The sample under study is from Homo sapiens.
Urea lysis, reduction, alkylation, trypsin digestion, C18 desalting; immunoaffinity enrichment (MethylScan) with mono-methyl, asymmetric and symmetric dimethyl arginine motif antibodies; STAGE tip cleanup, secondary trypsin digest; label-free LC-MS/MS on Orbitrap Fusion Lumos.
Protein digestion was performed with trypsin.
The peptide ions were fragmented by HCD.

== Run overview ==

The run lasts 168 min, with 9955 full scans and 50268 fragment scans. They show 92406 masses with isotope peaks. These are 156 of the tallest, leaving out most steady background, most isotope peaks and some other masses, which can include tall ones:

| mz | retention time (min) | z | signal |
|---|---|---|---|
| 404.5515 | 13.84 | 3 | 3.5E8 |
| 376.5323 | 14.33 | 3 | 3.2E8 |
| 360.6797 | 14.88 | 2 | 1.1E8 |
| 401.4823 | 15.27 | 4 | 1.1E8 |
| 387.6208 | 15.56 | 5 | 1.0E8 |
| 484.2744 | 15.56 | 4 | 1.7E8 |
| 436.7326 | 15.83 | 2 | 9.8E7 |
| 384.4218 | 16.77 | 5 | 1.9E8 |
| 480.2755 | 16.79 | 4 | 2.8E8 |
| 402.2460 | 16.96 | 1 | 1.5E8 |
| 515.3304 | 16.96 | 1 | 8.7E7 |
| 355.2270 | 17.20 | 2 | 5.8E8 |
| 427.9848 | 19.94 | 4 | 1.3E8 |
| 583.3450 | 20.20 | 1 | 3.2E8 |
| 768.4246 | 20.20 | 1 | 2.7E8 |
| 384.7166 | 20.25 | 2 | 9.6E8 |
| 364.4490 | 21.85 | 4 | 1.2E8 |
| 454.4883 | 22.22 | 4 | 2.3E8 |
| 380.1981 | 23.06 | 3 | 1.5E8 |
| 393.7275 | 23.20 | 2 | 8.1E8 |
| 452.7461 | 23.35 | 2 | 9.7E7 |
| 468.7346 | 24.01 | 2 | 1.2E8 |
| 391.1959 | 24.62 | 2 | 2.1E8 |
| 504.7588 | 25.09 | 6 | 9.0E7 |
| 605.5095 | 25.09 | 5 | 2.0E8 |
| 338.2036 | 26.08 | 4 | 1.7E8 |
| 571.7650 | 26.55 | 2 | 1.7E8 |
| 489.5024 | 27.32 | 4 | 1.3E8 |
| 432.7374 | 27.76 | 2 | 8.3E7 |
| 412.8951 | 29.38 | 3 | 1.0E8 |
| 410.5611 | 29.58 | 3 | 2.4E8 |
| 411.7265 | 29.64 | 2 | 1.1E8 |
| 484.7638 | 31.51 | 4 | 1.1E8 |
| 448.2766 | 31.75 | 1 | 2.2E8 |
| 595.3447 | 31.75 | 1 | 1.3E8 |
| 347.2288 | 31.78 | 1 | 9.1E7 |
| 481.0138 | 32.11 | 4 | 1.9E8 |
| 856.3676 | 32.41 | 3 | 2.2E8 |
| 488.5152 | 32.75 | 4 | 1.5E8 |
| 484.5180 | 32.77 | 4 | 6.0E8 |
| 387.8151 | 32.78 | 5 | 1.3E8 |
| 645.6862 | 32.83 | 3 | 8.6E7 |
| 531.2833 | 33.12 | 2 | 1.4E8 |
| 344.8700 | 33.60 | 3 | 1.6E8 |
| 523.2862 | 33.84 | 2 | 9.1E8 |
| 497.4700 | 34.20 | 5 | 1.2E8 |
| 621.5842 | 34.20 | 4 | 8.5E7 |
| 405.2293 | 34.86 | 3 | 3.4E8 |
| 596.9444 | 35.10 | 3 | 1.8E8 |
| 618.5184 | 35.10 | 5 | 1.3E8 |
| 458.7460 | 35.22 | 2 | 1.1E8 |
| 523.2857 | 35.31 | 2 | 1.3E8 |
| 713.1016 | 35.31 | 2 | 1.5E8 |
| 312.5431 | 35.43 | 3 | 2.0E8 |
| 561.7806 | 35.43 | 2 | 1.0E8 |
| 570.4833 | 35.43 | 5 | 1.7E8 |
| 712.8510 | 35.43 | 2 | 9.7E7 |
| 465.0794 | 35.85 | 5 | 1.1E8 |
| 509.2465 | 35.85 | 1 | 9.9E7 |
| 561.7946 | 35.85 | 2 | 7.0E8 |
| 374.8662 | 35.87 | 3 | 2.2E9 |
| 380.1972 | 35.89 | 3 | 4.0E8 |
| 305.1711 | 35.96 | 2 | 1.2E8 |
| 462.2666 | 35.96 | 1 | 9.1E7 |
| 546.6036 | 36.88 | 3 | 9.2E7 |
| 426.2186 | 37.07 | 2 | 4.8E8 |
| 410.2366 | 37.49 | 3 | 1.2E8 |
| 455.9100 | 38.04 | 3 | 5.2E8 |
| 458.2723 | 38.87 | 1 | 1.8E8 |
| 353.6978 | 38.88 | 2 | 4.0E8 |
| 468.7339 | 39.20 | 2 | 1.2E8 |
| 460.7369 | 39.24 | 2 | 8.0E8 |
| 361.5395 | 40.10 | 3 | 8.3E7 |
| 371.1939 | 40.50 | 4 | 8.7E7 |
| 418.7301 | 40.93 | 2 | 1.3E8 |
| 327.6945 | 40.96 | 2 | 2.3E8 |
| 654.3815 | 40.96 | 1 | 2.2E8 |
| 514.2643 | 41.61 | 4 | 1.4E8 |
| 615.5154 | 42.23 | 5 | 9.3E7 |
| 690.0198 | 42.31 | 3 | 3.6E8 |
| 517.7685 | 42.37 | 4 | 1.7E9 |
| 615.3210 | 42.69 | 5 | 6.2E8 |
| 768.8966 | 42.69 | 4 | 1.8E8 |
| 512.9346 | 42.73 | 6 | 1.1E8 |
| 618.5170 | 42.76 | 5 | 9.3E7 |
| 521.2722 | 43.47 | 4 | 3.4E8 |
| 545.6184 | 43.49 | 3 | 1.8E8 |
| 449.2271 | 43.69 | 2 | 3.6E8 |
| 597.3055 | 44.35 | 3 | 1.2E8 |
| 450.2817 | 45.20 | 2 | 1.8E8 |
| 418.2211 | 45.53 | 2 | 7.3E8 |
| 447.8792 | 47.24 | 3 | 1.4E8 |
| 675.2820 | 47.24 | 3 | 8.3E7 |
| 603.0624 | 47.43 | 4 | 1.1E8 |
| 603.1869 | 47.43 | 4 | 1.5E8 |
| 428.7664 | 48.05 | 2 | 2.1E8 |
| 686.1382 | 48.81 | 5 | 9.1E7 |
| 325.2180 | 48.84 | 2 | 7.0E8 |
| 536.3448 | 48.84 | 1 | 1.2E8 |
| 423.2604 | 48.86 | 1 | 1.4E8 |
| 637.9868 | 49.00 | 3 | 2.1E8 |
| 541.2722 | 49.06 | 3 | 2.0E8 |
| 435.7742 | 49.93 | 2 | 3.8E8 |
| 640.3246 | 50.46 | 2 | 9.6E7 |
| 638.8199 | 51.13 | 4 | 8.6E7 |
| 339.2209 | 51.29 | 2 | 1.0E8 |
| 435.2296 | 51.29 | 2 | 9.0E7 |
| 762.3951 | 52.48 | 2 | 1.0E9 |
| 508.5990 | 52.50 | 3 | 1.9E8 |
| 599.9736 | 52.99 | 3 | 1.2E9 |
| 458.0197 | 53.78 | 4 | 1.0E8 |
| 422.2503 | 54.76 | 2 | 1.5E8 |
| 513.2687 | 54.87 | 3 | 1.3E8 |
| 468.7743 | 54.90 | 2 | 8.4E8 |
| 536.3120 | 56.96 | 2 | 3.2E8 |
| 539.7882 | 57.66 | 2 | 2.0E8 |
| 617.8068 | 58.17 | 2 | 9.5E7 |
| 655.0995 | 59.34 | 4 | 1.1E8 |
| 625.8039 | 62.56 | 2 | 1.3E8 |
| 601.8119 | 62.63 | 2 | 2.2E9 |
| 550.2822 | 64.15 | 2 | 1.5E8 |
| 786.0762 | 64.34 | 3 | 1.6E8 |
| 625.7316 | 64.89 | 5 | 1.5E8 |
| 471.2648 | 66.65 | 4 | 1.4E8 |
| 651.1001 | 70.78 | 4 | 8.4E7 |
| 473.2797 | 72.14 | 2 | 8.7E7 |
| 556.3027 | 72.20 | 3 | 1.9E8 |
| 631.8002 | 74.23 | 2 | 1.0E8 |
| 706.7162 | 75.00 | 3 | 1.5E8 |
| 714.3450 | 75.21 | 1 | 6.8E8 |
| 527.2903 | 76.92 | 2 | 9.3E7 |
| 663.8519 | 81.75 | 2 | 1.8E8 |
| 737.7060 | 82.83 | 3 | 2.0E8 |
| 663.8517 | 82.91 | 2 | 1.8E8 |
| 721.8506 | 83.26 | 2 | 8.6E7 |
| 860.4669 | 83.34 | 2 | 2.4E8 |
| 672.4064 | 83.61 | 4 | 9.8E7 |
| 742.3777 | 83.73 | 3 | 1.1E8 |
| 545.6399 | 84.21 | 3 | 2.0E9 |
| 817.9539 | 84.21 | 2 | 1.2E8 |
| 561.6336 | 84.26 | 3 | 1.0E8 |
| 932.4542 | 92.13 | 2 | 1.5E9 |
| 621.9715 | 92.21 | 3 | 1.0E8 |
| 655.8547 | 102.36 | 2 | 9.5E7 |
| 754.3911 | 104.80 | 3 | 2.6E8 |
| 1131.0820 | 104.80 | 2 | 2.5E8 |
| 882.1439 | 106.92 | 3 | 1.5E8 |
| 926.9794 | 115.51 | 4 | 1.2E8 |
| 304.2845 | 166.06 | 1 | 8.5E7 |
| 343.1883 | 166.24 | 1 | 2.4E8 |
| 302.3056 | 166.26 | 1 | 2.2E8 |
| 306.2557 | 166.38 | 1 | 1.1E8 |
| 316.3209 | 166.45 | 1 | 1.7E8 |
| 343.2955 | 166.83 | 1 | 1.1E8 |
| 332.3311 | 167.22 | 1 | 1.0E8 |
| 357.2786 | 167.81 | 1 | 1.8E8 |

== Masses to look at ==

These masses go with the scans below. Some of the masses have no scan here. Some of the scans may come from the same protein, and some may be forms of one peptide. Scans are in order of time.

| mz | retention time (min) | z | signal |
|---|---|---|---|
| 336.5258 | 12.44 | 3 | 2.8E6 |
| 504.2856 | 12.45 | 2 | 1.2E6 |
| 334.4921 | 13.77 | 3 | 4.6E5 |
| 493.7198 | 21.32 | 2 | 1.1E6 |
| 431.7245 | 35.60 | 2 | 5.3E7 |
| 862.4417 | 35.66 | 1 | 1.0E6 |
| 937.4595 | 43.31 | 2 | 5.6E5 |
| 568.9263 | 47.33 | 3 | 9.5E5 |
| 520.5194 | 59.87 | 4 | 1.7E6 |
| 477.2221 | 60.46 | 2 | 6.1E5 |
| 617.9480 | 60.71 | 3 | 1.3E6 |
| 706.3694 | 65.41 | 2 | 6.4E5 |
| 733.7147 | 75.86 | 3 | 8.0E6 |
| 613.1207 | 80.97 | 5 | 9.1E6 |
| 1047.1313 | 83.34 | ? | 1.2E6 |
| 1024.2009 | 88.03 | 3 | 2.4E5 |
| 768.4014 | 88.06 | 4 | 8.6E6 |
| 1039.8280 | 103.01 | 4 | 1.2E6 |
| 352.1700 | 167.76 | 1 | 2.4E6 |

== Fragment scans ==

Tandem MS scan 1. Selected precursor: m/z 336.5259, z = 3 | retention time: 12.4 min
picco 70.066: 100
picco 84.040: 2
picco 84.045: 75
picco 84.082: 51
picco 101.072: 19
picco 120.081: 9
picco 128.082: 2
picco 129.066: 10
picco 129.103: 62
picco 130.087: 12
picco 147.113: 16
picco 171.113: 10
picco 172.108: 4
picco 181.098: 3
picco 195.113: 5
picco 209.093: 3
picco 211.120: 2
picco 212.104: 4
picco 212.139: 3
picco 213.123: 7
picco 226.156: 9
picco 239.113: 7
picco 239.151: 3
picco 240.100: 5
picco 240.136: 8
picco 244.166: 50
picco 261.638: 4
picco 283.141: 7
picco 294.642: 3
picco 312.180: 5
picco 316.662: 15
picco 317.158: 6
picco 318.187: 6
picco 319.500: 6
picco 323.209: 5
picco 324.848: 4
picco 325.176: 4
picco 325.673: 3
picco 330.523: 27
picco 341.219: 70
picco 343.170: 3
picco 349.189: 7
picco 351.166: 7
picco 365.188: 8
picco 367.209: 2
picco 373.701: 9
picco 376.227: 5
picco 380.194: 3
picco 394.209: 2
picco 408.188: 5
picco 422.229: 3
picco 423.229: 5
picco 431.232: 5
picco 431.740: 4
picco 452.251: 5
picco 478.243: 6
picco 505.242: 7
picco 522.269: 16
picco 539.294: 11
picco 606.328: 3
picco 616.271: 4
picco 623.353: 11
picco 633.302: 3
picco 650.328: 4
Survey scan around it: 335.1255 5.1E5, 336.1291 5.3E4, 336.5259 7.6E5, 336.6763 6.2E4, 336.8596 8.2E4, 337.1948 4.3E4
Peaks accounted for:
147.113: y1 +K
244.166: y2 +P
341.219: y3 +P
171.113: y3^2
623.353: y6 +PGQ
312.180: y6^2
376.227: y7^2 +K
539.294: b5
431.232: b8^2 +QPP
129.103: y1-18
130.087: y1-17
226.156: y2-18
323.209: y3-18
452.251: y4-17
606.328: y6-17
431.740: y8-17^2
239.113: b2-18
240.100: b2-17
367.209: b3-18
522.269: b5-17
261.638: b5-17^2
650.328: b6-17
325.176: b6-18^2
373.701: b7-18^2
422.229: b8-18^2
101.072: a1
330.523: precursor-18^3
195.113: int. PP
283.141: int. PGQ
380.194: int. PGQP
70.066: immonium P
84.045: immonium Q-17
84.082: immonium K-17
Putative peptide: QQKPGQPPK (confidence 99%)

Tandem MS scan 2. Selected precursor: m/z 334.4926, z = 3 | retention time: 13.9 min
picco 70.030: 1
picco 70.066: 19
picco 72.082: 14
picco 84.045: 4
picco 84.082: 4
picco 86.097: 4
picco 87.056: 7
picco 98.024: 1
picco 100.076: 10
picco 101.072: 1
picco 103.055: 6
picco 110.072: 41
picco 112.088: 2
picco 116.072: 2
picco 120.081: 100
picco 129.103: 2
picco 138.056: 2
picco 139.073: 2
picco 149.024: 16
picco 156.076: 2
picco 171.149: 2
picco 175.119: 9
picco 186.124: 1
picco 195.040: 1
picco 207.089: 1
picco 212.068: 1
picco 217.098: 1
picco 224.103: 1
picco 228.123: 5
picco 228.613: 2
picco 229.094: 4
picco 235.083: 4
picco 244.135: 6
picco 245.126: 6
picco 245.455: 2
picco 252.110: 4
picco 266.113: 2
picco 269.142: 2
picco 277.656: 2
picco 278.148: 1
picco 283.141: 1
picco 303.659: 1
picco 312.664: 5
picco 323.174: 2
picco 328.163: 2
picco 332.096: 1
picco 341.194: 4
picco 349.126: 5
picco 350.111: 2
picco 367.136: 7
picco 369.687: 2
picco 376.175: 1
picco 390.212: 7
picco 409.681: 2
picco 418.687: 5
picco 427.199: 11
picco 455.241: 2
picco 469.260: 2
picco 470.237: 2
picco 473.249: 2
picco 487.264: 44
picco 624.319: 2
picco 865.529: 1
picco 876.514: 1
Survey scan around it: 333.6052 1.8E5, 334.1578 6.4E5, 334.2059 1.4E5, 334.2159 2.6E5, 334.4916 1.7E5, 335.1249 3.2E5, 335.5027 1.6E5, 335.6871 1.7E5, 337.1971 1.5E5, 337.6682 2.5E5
Peaks accounted for:
175.119: y1 +R
390.212: y3 +SQ
487.264: y4 +P
244.135: y4^2
624.319: y5 +H
312.664: y5^2
369.687: y6^2 +N
427.199: y7^2 +D
470.237: y4-17
303.659: y5-18^2
418.687: y7-17^2
252.110: int. NH
367.136: int. DNH
70.066: immonium P
84.045: immonium Q-17
87.056: immonium N
101.072: immonium Q
110.072: immonium H
112.088: immonium R-17
120.081: immonium F
Putative peptide: FDNHPSQR picked at isotope +1 (confidence 99%)
Protein: Pre-mRNA cleavage complex 2 protein Pcf11 (PCF11, O94913)

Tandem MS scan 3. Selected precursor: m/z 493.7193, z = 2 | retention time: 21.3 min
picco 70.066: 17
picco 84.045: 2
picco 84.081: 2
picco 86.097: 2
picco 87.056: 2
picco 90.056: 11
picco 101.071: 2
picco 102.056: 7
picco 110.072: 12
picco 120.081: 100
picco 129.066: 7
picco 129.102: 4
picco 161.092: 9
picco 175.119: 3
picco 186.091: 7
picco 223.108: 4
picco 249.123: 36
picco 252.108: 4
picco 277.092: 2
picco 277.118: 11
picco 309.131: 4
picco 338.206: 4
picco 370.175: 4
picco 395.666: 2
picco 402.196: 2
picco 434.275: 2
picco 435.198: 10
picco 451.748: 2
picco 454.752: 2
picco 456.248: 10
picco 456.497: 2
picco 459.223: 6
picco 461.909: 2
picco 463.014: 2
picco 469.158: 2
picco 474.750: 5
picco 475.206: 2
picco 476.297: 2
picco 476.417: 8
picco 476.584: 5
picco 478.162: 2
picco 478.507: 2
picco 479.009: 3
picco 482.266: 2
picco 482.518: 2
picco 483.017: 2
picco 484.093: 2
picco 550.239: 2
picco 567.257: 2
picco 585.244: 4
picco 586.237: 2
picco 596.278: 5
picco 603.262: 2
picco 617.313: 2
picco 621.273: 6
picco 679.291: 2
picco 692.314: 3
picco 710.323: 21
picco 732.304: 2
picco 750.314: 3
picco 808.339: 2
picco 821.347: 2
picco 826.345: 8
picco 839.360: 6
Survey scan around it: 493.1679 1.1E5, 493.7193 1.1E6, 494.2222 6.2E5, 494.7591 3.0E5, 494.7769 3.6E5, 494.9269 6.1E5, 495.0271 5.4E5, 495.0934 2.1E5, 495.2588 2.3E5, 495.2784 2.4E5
Peaks accounted for:
90.056: y1 +A
161.092: y2 +A
402.196: y5 +PSG
459.223: y6 +G
596.278: y7 +H
710.323: y9 +GG
839.360: y10 +E
277.118: b2 +FE
585.244: b6
826.345: b9 +PSG
692.314: y9-18
821.347: y10-18
808.339: b9-18
249.123: a2
101.071: int. GA-28
129.066: int. GA
252.108: int. GGH
309.131: int. GGHG
70.066: immonium P
84.045: immonium E-18
102.056: immonium E
110.072: immonium H
120.081: immonium F
Putative peptide: FEGGHGPSGAA (confidence 99%)
Protein: Pre-mRNA cleavage complex 2 protein Pcf11 (PCF11, O94913)

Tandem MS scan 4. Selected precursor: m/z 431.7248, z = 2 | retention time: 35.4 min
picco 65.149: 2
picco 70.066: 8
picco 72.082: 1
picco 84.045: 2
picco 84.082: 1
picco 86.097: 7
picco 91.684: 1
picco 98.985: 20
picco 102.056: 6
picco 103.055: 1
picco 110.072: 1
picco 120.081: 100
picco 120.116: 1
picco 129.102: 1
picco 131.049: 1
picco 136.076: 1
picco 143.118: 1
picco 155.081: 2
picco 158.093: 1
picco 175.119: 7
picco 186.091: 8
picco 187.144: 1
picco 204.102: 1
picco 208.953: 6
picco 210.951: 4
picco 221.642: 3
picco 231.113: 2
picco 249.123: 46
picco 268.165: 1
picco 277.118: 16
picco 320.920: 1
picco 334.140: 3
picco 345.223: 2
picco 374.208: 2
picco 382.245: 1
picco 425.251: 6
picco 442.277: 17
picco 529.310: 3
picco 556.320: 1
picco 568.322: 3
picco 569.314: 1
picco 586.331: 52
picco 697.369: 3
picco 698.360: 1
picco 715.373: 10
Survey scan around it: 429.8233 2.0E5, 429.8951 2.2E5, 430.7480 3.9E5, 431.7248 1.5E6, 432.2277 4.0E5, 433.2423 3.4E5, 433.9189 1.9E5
Peaks accounted for:
175.119: y1 +R
345.223: y3 +GL
442.277: y4 +P
221.642: y4^2
529.310: y5 +S
586.331: y6 +G
715.373: y7 +E
277.118: b2 +FE
334.140: b3 +G
158.093: y1-17
425.251: y4-17
568.322: y6-18
697.369: y7-18
249.123: a2
155.081: int. PG
268.165: int. PGL
70.066: immonium P
84.045: immonium E-18
86.097: immonium L/I
102.056: immonium E
120.081: immonium F
Putative peptide: FEGSPGLR (confidence 99%)
Protein: Pre-mRNA cleavage complex 2 protein Pcf11 (PCF11, O94913)

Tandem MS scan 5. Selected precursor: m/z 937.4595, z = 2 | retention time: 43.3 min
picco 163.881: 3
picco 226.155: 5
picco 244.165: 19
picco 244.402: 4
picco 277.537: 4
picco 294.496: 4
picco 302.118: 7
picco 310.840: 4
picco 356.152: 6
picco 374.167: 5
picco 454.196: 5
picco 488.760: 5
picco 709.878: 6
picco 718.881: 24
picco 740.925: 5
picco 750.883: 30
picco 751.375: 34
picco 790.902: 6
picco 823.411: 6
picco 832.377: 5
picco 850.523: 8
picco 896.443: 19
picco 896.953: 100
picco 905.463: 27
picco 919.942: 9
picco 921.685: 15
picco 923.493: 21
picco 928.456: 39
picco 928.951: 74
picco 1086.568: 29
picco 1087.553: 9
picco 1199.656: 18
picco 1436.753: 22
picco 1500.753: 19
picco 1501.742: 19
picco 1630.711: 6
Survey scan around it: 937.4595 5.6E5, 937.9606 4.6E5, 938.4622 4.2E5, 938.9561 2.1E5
Peaks accounted for:
244.165: y2 +PK
923.493: y8
1086.568: y9 +Y
1199.656: y10 +I
1500.753: y13 +PGM[Oxidation]
750.883: y13^2
374.167: b4
226.155: y2-18
1436.753: y13-64
718.881: y13-64^2
356.152: b4-18
454.196: b5-17
905.463: precursor-64^2
928.456: precursor-18^2
928.951: precursor-17^2
302.118: int. PGM[Oxidation]
Putative peptide: QTGSPGM[Oxidation]IYSTR[Dimethyl]YGSPK (confidence 35%)
Protein: Voltage-gated potassium channel subunit beta-2 (KCNAB2, Q13303), if the peptide is right

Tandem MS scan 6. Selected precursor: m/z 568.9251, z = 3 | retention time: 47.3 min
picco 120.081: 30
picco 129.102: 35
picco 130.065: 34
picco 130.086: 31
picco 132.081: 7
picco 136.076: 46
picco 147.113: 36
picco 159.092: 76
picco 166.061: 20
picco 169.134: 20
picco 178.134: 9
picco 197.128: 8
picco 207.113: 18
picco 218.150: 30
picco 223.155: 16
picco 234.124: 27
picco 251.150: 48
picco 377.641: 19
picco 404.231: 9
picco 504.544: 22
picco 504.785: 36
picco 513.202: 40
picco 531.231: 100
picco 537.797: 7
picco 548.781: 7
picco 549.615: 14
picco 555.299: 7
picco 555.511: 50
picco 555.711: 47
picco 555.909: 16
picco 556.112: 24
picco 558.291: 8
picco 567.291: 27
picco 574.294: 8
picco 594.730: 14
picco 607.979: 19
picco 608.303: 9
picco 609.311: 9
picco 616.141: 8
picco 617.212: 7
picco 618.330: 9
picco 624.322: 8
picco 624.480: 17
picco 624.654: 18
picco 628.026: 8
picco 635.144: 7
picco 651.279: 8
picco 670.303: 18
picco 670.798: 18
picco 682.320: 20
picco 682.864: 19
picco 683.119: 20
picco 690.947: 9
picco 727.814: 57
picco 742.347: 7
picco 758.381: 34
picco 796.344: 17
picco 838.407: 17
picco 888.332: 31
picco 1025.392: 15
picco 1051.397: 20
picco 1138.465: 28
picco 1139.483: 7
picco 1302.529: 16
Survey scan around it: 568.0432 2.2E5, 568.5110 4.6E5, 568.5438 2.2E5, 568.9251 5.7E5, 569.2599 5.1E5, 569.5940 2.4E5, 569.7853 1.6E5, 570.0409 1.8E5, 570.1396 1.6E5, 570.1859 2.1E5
Peaks accounted for:
147.113: y1 +K
218.150: y2 +A
404.231: y3 +W
567.291: y4 +Y
682.320: y5 +D
838.407: y7 +GV
670.303: y11^2
727.814: y12^2 +D
796.344: y13^2 +H
531.231: y13^3
251.150: b2 +LH
1138.465: b10
651.279: b11^2 +Y
129.102: y1-18
130.086: y1-17
223.155: a2
136.076: immonium Y
159.092: immonium W
670.798: y11^2+i
Putative peptide: LHDDRDDGVDYWAK (confidence 99%)
Protein: Bcl-2-associated transcription factor 1 (BCLAF1, Q9NYF8)

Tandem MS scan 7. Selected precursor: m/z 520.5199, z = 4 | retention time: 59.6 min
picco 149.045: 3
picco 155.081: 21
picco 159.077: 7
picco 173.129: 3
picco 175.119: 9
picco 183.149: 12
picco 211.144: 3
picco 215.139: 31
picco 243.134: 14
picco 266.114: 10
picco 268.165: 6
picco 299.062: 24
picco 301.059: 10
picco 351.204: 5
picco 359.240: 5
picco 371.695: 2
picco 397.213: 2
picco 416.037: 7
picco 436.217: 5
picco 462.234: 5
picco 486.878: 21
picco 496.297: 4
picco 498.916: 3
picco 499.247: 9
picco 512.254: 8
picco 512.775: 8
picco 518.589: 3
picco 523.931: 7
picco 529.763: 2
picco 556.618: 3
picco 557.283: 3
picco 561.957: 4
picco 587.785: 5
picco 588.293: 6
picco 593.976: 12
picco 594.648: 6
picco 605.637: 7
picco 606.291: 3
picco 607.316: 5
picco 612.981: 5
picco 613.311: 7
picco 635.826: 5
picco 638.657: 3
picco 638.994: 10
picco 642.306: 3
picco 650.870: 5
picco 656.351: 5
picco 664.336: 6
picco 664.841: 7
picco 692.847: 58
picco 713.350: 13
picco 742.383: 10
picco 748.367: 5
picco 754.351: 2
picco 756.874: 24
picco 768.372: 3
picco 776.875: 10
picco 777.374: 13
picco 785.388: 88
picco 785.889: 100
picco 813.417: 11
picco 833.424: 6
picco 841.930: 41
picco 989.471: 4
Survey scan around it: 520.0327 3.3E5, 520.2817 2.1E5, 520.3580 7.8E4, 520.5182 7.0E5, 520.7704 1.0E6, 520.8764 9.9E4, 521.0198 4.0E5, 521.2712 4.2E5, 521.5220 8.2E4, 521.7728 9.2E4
Peaks accounted for:
175.119: y1 +R
359.240: y3 +AL
496.297: y4 +H
713.350: y6 +GC[Carbamidomethyl]
989.471: y8 +FE
635.826: y10^2 +PR[Dimethyl]
664.336: y11^2 +G
692.847: y12^2 +G
462.234: y12^3
756.874: y13^2 +Q
785.388: y14^2 +G
523.931: y14^3
841.930: y15^2 +L
593.976: y16^3 +P
612.981: y17^3 +G
243.134: b2 +IE
397.213: b4 +GP
748.367: y13-17^2
776.875: y14-17^2
833.424: y15-17^2
215.139: a2
155.081: int. GP
183.149: int. PL-28
211.144: int. PL
268.165: int. GPL
613.311: y17^3+i
664.841: y11^2+i
777.374: y14-17^2+i
785.889: y14^2+i
Putative peptide: IEGPLGQGGPR[Dimethyl]FEGC[Carbamidomethyl]HALR (confidence 85%)
Protein: Pre-mRNA cleavage complex 2 protein Pcf11 (PCF11, O94913)

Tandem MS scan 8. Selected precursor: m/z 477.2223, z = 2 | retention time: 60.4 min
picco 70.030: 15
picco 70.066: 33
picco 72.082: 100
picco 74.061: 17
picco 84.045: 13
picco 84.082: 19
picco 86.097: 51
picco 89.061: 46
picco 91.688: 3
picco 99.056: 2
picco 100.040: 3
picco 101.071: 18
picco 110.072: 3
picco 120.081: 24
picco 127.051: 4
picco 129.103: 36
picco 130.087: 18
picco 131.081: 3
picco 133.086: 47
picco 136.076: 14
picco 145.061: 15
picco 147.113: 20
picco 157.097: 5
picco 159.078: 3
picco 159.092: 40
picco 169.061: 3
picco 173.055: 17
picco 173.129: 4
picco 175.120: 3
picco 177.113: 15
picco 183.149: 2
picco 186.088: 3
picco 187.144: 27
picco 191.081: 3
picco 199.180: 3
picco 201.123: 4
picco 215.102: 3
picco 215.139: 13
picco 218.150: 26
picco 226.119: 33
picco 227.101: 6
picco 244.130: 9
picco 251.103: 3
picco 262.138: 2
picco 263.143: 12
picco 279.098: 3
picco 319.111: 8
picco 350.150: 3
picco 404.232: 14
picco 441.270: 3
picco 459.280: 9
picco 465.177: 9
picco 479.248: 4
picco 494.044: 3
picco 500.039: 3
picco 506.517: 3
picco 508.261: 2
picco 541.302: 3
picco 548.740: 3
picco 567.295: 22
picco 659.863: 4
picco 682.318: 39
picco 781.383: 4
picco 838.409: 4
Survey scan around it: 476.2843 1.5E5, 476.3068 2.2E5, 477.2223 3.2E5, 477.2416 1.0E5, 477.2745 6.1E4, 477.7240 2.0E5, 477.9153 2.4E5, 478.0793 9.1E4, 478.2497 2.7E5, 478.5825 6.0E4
Relative to scan 6, the neutral mass is about 751.32 Da lighter. Recurring here: scan 6's y1, y2, y3, y4, y5 and y7.
Peaks accounted for:
147.113: y1 +K
218.150: y2 +A
404.232: y3 +W
567.295: y4 +Y
682.318: y5 +D
781.383: y6 +V
838.409: y7 +G
173.055: b2 +DG
129.103: y1-18
130.087: y1-17
201.123: y2-17
145.061: a2
244.130: a3
465.177: int. DYW
72.082: immonium V
84.082: immonium K-17
136.076: immonium Y
159.092: immonium W
Putative peptide: DGVDYWAK (confidence 99%)
Protein: Bcl-2-associated transcription factor 1 (BCLAF1, Q9NYF8)

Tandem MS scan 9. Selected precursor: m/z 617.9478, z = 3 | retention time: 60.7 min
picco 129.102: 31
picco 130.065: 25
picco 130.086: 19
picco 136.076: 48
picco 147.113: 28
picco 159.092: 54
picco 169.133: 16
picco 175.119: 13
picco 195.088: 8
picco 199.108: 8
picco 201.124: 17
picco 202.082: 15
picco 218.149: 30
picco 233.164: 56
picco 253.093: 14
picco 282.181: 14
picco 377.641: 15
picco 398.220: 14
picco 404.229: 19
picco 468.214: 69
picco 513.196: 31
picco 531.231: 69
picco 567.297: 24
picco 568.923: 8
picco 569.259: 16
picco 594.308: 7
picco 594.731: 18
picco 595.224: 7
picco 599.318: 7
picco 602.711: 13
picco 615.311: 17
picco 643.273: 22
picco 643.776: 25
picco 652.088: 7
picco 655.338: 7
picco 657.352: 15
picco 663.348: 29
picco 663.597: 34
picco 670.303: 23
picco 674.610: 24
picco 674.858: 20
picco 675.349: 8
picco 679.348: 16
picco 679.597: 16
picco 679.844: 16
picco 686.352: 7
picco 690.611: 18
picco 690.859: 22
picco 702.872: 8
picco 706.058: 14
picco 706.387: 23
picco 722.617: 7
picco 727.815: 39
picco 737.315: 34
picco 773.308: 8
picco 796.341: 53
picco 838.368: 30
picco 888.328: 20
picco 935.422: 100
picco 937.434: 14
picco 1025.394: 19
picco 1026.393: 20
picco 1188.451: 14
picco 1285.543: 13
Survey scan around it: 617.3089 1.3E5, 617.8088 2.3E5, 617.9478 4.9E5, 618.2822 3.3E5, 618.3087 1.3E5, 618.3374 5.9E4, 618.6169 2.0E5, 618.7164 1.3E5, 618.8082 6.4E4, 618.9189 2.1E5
Compared with scan 6, this peptide measures about 147.07 Da heavier. Recurring here: scan 6's y1, y2, y3, y4, y11^2, y12^2, y13^2 and y13^3. Shifted by that mass: that scan's b2 to 398.220 (b3 here), b10 to 1285.543 (b11 here).
Peaks accounted for:
147.113: y1 +K
218.149: y2 +A
404.229: y3 +W
567.297: y4 +Y
670.303: y11^2
727.815: y12^2 +D
796.341: y13^2 +H
531.231: y13^3
568.923: y14^3 +L
398.220: b3 +FLH
1285.543: b11
643.273: b11^2
129.102: y1-18
130.086: y1-17
201.124: y2-17
935.422: y8-18
468.214: y8-18^2
233.164: a2
253.093: int. HD
136.076: immonium Y
159.092: immonium W
569.259: y14^3+i
643.776: b11^2+i
Putative peptide: FLHDDRDDGVDYWAK (confidence 99%)
Protein: Bcl-2-associated transcription factor 1 (BCLAF1, Q9NYF8)

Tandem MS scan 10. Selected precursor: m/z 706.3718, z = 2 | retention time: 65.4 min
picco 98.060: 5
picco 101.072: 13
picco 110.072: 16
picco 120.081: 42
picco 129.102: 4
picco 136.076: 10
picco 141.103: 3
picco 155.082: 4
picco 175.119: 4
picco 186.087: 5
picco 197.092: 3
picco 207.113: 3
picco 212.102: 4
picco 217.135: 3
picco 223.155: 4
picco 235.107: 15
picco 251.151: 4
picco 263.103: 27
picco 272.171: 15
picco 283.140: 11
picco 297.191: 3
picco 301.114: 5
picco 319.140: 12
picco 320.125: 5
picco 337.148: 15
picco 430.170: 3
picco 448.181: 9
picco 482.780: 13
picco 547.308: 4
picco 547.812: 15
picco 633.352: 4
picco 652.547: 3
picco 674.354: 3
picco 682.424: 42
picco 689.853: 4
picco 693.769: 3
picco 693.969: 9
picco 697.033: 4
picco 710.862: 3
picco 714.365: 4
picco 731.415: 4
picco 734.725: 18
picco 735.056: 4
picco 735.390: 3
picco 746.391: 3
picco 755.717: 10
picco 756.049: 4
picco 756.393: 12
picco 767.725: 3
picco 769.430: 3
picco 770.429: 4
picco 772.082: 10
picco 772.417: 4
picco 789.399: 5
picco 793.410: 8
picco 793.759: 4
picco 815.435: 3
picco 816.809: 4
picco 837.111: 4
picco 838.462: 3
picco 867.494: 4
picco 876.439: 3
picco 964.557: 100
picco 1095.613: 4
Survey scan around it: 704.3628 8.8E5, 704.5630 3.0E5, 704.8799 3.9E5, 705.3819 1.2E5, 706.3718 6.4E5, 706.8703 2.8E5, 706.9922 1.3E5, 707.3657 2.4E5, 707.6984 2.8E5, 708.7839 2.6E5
Peaks accounted for:
175.119: y1 +R
272.171: y2 +P
682.424: y6
867.494: y8 +GQ
964.557: y9 +P
482.780: y9^2
263.103: b2 +FD
320.125: b3 +G
448.181: b4 +Q
430.170: b4-18
235.107: a2
155.082: int. PG
186.087: int. GQ
283.140: int. GQP
301.114: int. DGQ
101.072: immonium Q
120.081: immonium F
Putative peptide: FDGQPGQPSLLPR (confidence 99%)
Protein: Pre-mRNA cleavage complex 2 protein Pcf11 (PCF11, O94913)

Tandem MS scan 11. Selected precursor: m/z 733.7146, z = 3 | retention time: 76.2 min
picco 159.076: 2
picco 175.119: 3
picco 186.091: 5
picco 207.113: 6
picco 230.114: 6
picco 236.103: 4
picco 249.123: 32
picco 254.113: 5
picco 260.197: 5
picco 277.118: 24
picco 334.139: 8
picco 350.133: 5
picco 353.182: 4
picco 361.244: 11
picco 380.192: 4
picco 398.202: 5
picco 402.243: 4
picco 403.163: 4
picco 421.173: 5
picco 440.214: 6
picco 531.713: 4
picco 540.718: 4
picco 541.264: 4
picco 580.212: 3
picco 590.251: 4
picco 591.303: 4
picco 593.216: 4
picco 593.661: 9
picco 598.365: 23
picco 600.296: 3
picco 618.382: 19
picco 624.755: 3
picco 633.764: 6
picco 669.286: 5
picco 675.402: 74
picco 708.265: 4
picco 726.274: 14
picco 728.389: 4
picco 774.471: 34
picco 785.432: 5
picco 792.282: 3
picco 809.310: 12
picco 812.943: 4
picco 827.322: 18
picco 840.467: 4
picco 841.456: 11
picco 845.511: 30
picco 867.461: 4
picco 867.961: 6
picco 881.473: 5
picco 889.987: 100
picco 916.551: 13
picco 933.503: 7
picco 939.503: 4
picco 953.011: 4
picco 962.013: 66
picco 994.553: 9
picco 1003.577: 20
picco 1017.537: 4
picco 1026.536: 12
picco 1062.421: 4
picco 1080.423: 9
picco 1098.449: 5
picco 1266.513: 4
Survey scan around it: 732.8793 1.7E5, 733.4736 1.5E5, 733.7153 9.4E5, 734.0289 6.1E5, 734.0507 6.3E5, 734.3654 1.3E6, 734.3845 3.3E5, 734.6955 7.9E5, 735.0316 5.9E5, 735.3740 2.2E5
Peaks accounted for:
175.119: y1 +R
402.243: y4 +GGL
598.365: y6 +PV
840.467: y9 +GGQ
994.553: y11 +GP
812.943: y16^2
841.456: y17^2 +G
889.987: y18^2 +P
933.503: y19^2 +S
962.013: y20^2 +G
1026.536: y21^2 +E
277.118: b2 +FE
334.139: b3 +G
421.173: b4 +S
881.473: y18-17^2
953.011: y20-18^2
1017.537: y21-18^2
403.163: b4-18
249.123: a2
Putative peptide: FEGSPGGLR[Dimethyl]FEGPGGQPVGGLR (confidence 80%)
Protein: Pre-mRNA cleavage complex 2 protein Pcf11 (PCF11, O94913), if the peptide is right

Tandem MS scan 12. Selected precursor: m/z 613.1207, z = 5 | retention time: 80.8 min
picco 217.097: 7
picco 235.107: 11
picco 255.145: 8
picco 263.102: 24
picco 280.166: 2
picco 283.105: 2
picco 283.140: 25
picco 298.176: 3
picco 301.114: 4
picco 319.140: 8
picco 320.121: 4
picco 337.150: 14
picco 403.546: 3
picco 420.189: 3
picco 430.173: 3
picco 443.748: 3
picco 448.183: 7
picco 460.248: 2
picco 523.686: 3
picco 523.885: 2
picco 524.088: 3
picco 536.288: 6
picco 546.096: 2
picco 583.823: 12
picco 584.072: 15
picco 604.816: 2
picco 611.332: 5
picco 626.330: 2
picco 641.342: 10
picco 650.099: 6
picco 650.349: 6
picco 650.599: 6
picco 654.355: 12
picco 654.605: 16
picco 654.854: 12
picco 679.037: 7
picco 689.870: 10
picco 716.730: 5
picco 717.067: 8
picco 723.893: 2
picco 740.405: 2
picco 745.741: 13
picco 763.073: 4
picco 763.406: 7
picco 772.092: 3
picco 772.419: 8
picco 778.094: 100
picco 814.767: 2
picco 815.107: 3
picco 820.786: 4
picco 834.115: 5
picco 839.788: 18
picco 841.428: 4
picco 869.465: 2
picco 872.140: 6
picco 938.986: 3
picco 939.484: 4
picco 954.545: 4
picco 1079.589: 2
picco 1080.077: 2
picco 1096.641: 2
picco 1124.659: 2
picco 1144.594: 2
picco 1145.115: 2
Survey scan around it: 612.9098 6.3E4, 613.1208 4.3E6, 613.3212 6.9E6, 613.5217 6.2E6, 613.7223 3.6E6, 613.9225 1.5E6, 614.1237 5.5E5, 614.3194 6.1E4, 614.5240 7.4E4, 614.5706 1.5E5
Against scan 10, this peptide measures about 1649.84 Da heavier. Shared peaks include scan 10's b2, b3 and b4.
Peaks accounted for:
443.748: y7^2
536.288: y9^2 +GQ
604.816: y10^2 +H
403.546: y10^3
689.870: y12^2 +GL
460.248: y12^3
641.342: y16^3
679.037: y17^3 +L
716.730: y18^3 +L
745.741: y19^3 +S
778.094: y20^3 +P
820.786: y21^3 +Q
839.788: y22^3 +G
872.140: y23^3 +P
263.102: b2 +FD
320.121: b3 +G
448.183: b4 +Q
869.465: y7-17
430.173: b4-18
235.107: a2
420.189: a4
280.166: int. PSL-18
283.140: int. GQP
298.176: int. PSL
301.114: int. DGQ
717.067: y18^3+i
Putative peptide: FDGQPGQPSLLPR[Dimethyl]FDGLHGQPGPR[Dimethyl]FER (confidence 70%); or FDGQPGQPSLLPR[Dimethyl]FDGLHGQPGPRFER[Dimethyl] (confidence 5%)
Protein: Pre-mRNA cleavage complex 2 protein Pcf11 (PCF11, O94913), if the peptide is right

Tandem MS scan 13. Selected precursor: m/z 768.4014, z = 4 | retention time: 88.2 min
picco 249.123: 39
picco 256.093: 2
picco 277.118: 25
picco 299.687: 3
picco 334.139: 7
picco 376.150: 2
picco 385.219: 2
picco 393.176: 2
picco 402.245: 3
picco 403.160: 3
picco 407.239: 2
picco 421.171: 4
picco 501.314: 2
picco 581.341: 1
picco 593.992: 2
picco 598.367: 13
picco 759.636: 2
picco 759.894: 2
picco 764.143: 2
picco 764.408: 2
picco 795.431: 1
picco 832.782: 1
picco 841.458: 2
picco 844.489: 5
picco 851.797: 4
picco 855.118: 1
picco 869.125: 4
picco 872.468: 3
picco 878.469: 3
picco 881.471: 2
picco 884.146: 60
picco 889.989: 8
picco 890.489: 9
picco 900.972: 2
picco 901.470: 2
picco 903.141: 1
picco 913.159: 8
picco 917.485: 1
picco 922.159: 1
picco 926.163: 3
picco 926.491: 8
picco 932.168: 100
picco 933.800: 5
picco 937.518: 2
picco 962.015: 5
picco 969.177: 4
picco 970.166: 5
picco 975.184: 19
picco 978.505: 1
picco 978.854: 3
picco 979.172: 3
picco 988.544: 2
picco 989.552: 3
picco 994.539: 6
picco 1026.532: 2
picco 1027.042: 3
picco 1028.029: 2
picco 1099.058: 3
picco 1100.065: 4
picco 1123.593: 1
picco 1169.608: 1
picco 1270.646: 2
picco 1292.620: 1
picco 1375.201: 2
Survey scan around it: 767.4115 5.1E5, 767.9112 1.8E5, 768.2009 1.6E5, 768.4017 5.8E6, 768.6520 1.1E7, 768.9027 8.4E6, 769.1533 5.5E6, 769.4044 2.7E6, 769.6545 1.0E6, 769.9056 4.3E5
Peaks accounted for:
402.245: y4
501.314: y5 +V
598.367: y6 +P
299.687: y6^2
937.518: y10
994.539: y11 +G
1123.593: y12 +E
1270.646: y13 +F
841.458: y17^2
889.989: y18^2 +P
962.015: y20^2 +GS
1026.532: y21^2 +E
1100.065: y22^2 +F
832.782: y24^3 +LR[Dimethyl]
851.797: y25^3 +G
884.146: y26^3 +P
913.159: y27^3 +S
932.168: y28^3 +G
975.184: y29^3 +E
277.118: b2 +FE
334.139: b3 +G
421.171: b4 +S
872.468: b8
1292.620: b12
900.972: b17^2
385.219: y4-17
581.341: y6-17
881.471: y18-17^2
403.160: b4-18
249.123: a2
393.176: a4
764.143: precursor-17^4
890.489: y18^2+i
901.470: b17^2+i
1027.042: y21^2+i
Putative peptide: FEGSPGLR[Dimethyl]FEGSPGGLR[Dimethyl]FEGPGGQPVGGLR (confidence 85%)
Protein: Pre-mRNA cleavage complex 2 protein Pcf11 (PCF11, O94913)

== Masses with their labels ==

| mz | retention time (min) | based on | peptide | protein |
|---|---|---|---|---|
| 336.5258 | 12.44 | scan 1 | QQKPGQPPK | - |
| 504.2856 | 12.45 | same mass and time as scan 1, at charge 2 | QQKPGQPPK | - |
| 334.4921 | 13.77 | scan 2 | FDNHPSQR picked at isotope +1 | PCF11 |
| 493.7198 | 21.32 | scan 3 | FEGGHGPSGAA | PCF11 |
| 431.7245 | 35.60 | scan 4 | FEGSPGLR | PCF11 |
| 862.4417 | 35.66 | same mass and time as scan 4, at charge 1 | FEGSPGLR | PCF11 |
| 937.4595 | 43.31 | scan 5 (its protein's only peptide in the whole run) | QTGSPGM[Oxidation]IYSTR[Dimethyl]YGSPK (only a guess) | KCNAB2, if the peptide is right (rests on one peptide) |
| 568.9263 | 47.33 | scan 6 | LHDDRDDGVDYWAK | BCLAF1 |
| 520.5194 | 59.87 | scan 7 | IEGPLGQGGPR[Dimethyl]FEGC[Carbamidomethyl]HALR | PCF11 |
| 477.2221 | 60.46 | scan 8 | DGVDYWAK | BCLAF1 |
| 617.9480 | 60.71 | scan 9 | FLHDDRDDGVDYWAK | BCLAF1 |
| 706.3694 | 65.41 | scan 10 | FDGQPGQPSLLPR | PCF11 |
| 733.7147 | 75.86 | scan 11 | FEGSPGGLR[Dimethyl]FEGPGGQPVGGLR (uncertain) | PCF11, if the peptide is right |
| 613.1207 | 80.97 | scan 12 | FDGQPGQPSLLPR[Dimethyl]FDGLHGQPGPR[Dimethyl]FER (uncertain) | PCF11, if the peptide is right |
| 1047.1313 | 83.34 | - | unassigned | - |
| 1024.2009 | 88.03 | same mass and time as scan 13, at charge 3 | FEGSPGLR[Dimethyl]FEGSPGGLR[Dimethyl]FEGPGGQPVGGLR | PCF11 |
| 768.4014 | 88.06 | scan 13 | FEGSPGLR[Dimethyl]FEGSPGGLR[Dimethyl]FEGPGGQPVGGLR | PCF11 |
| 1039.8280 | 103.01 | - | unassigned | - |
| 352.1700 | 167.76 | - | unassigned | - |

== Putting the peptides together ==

- Scans 2, 3, 4, 7, 10 and 13: 6 peptides of Pre-mRNA cleavage complex 2 protein Pcf11 (PCF11, O94913). These scans cover residues 848-877, 917-927, 1020-1051 and 1116-1123 of its 1555 residues. Scans 11 and 12 may belong here too.
- Scans 6, 8 and 9: 3 peptides of Bcl-2-associated transcription factor 1 (BCLAF1, Q9NYF8). These scans cover residues 847-861 of its 920 residues.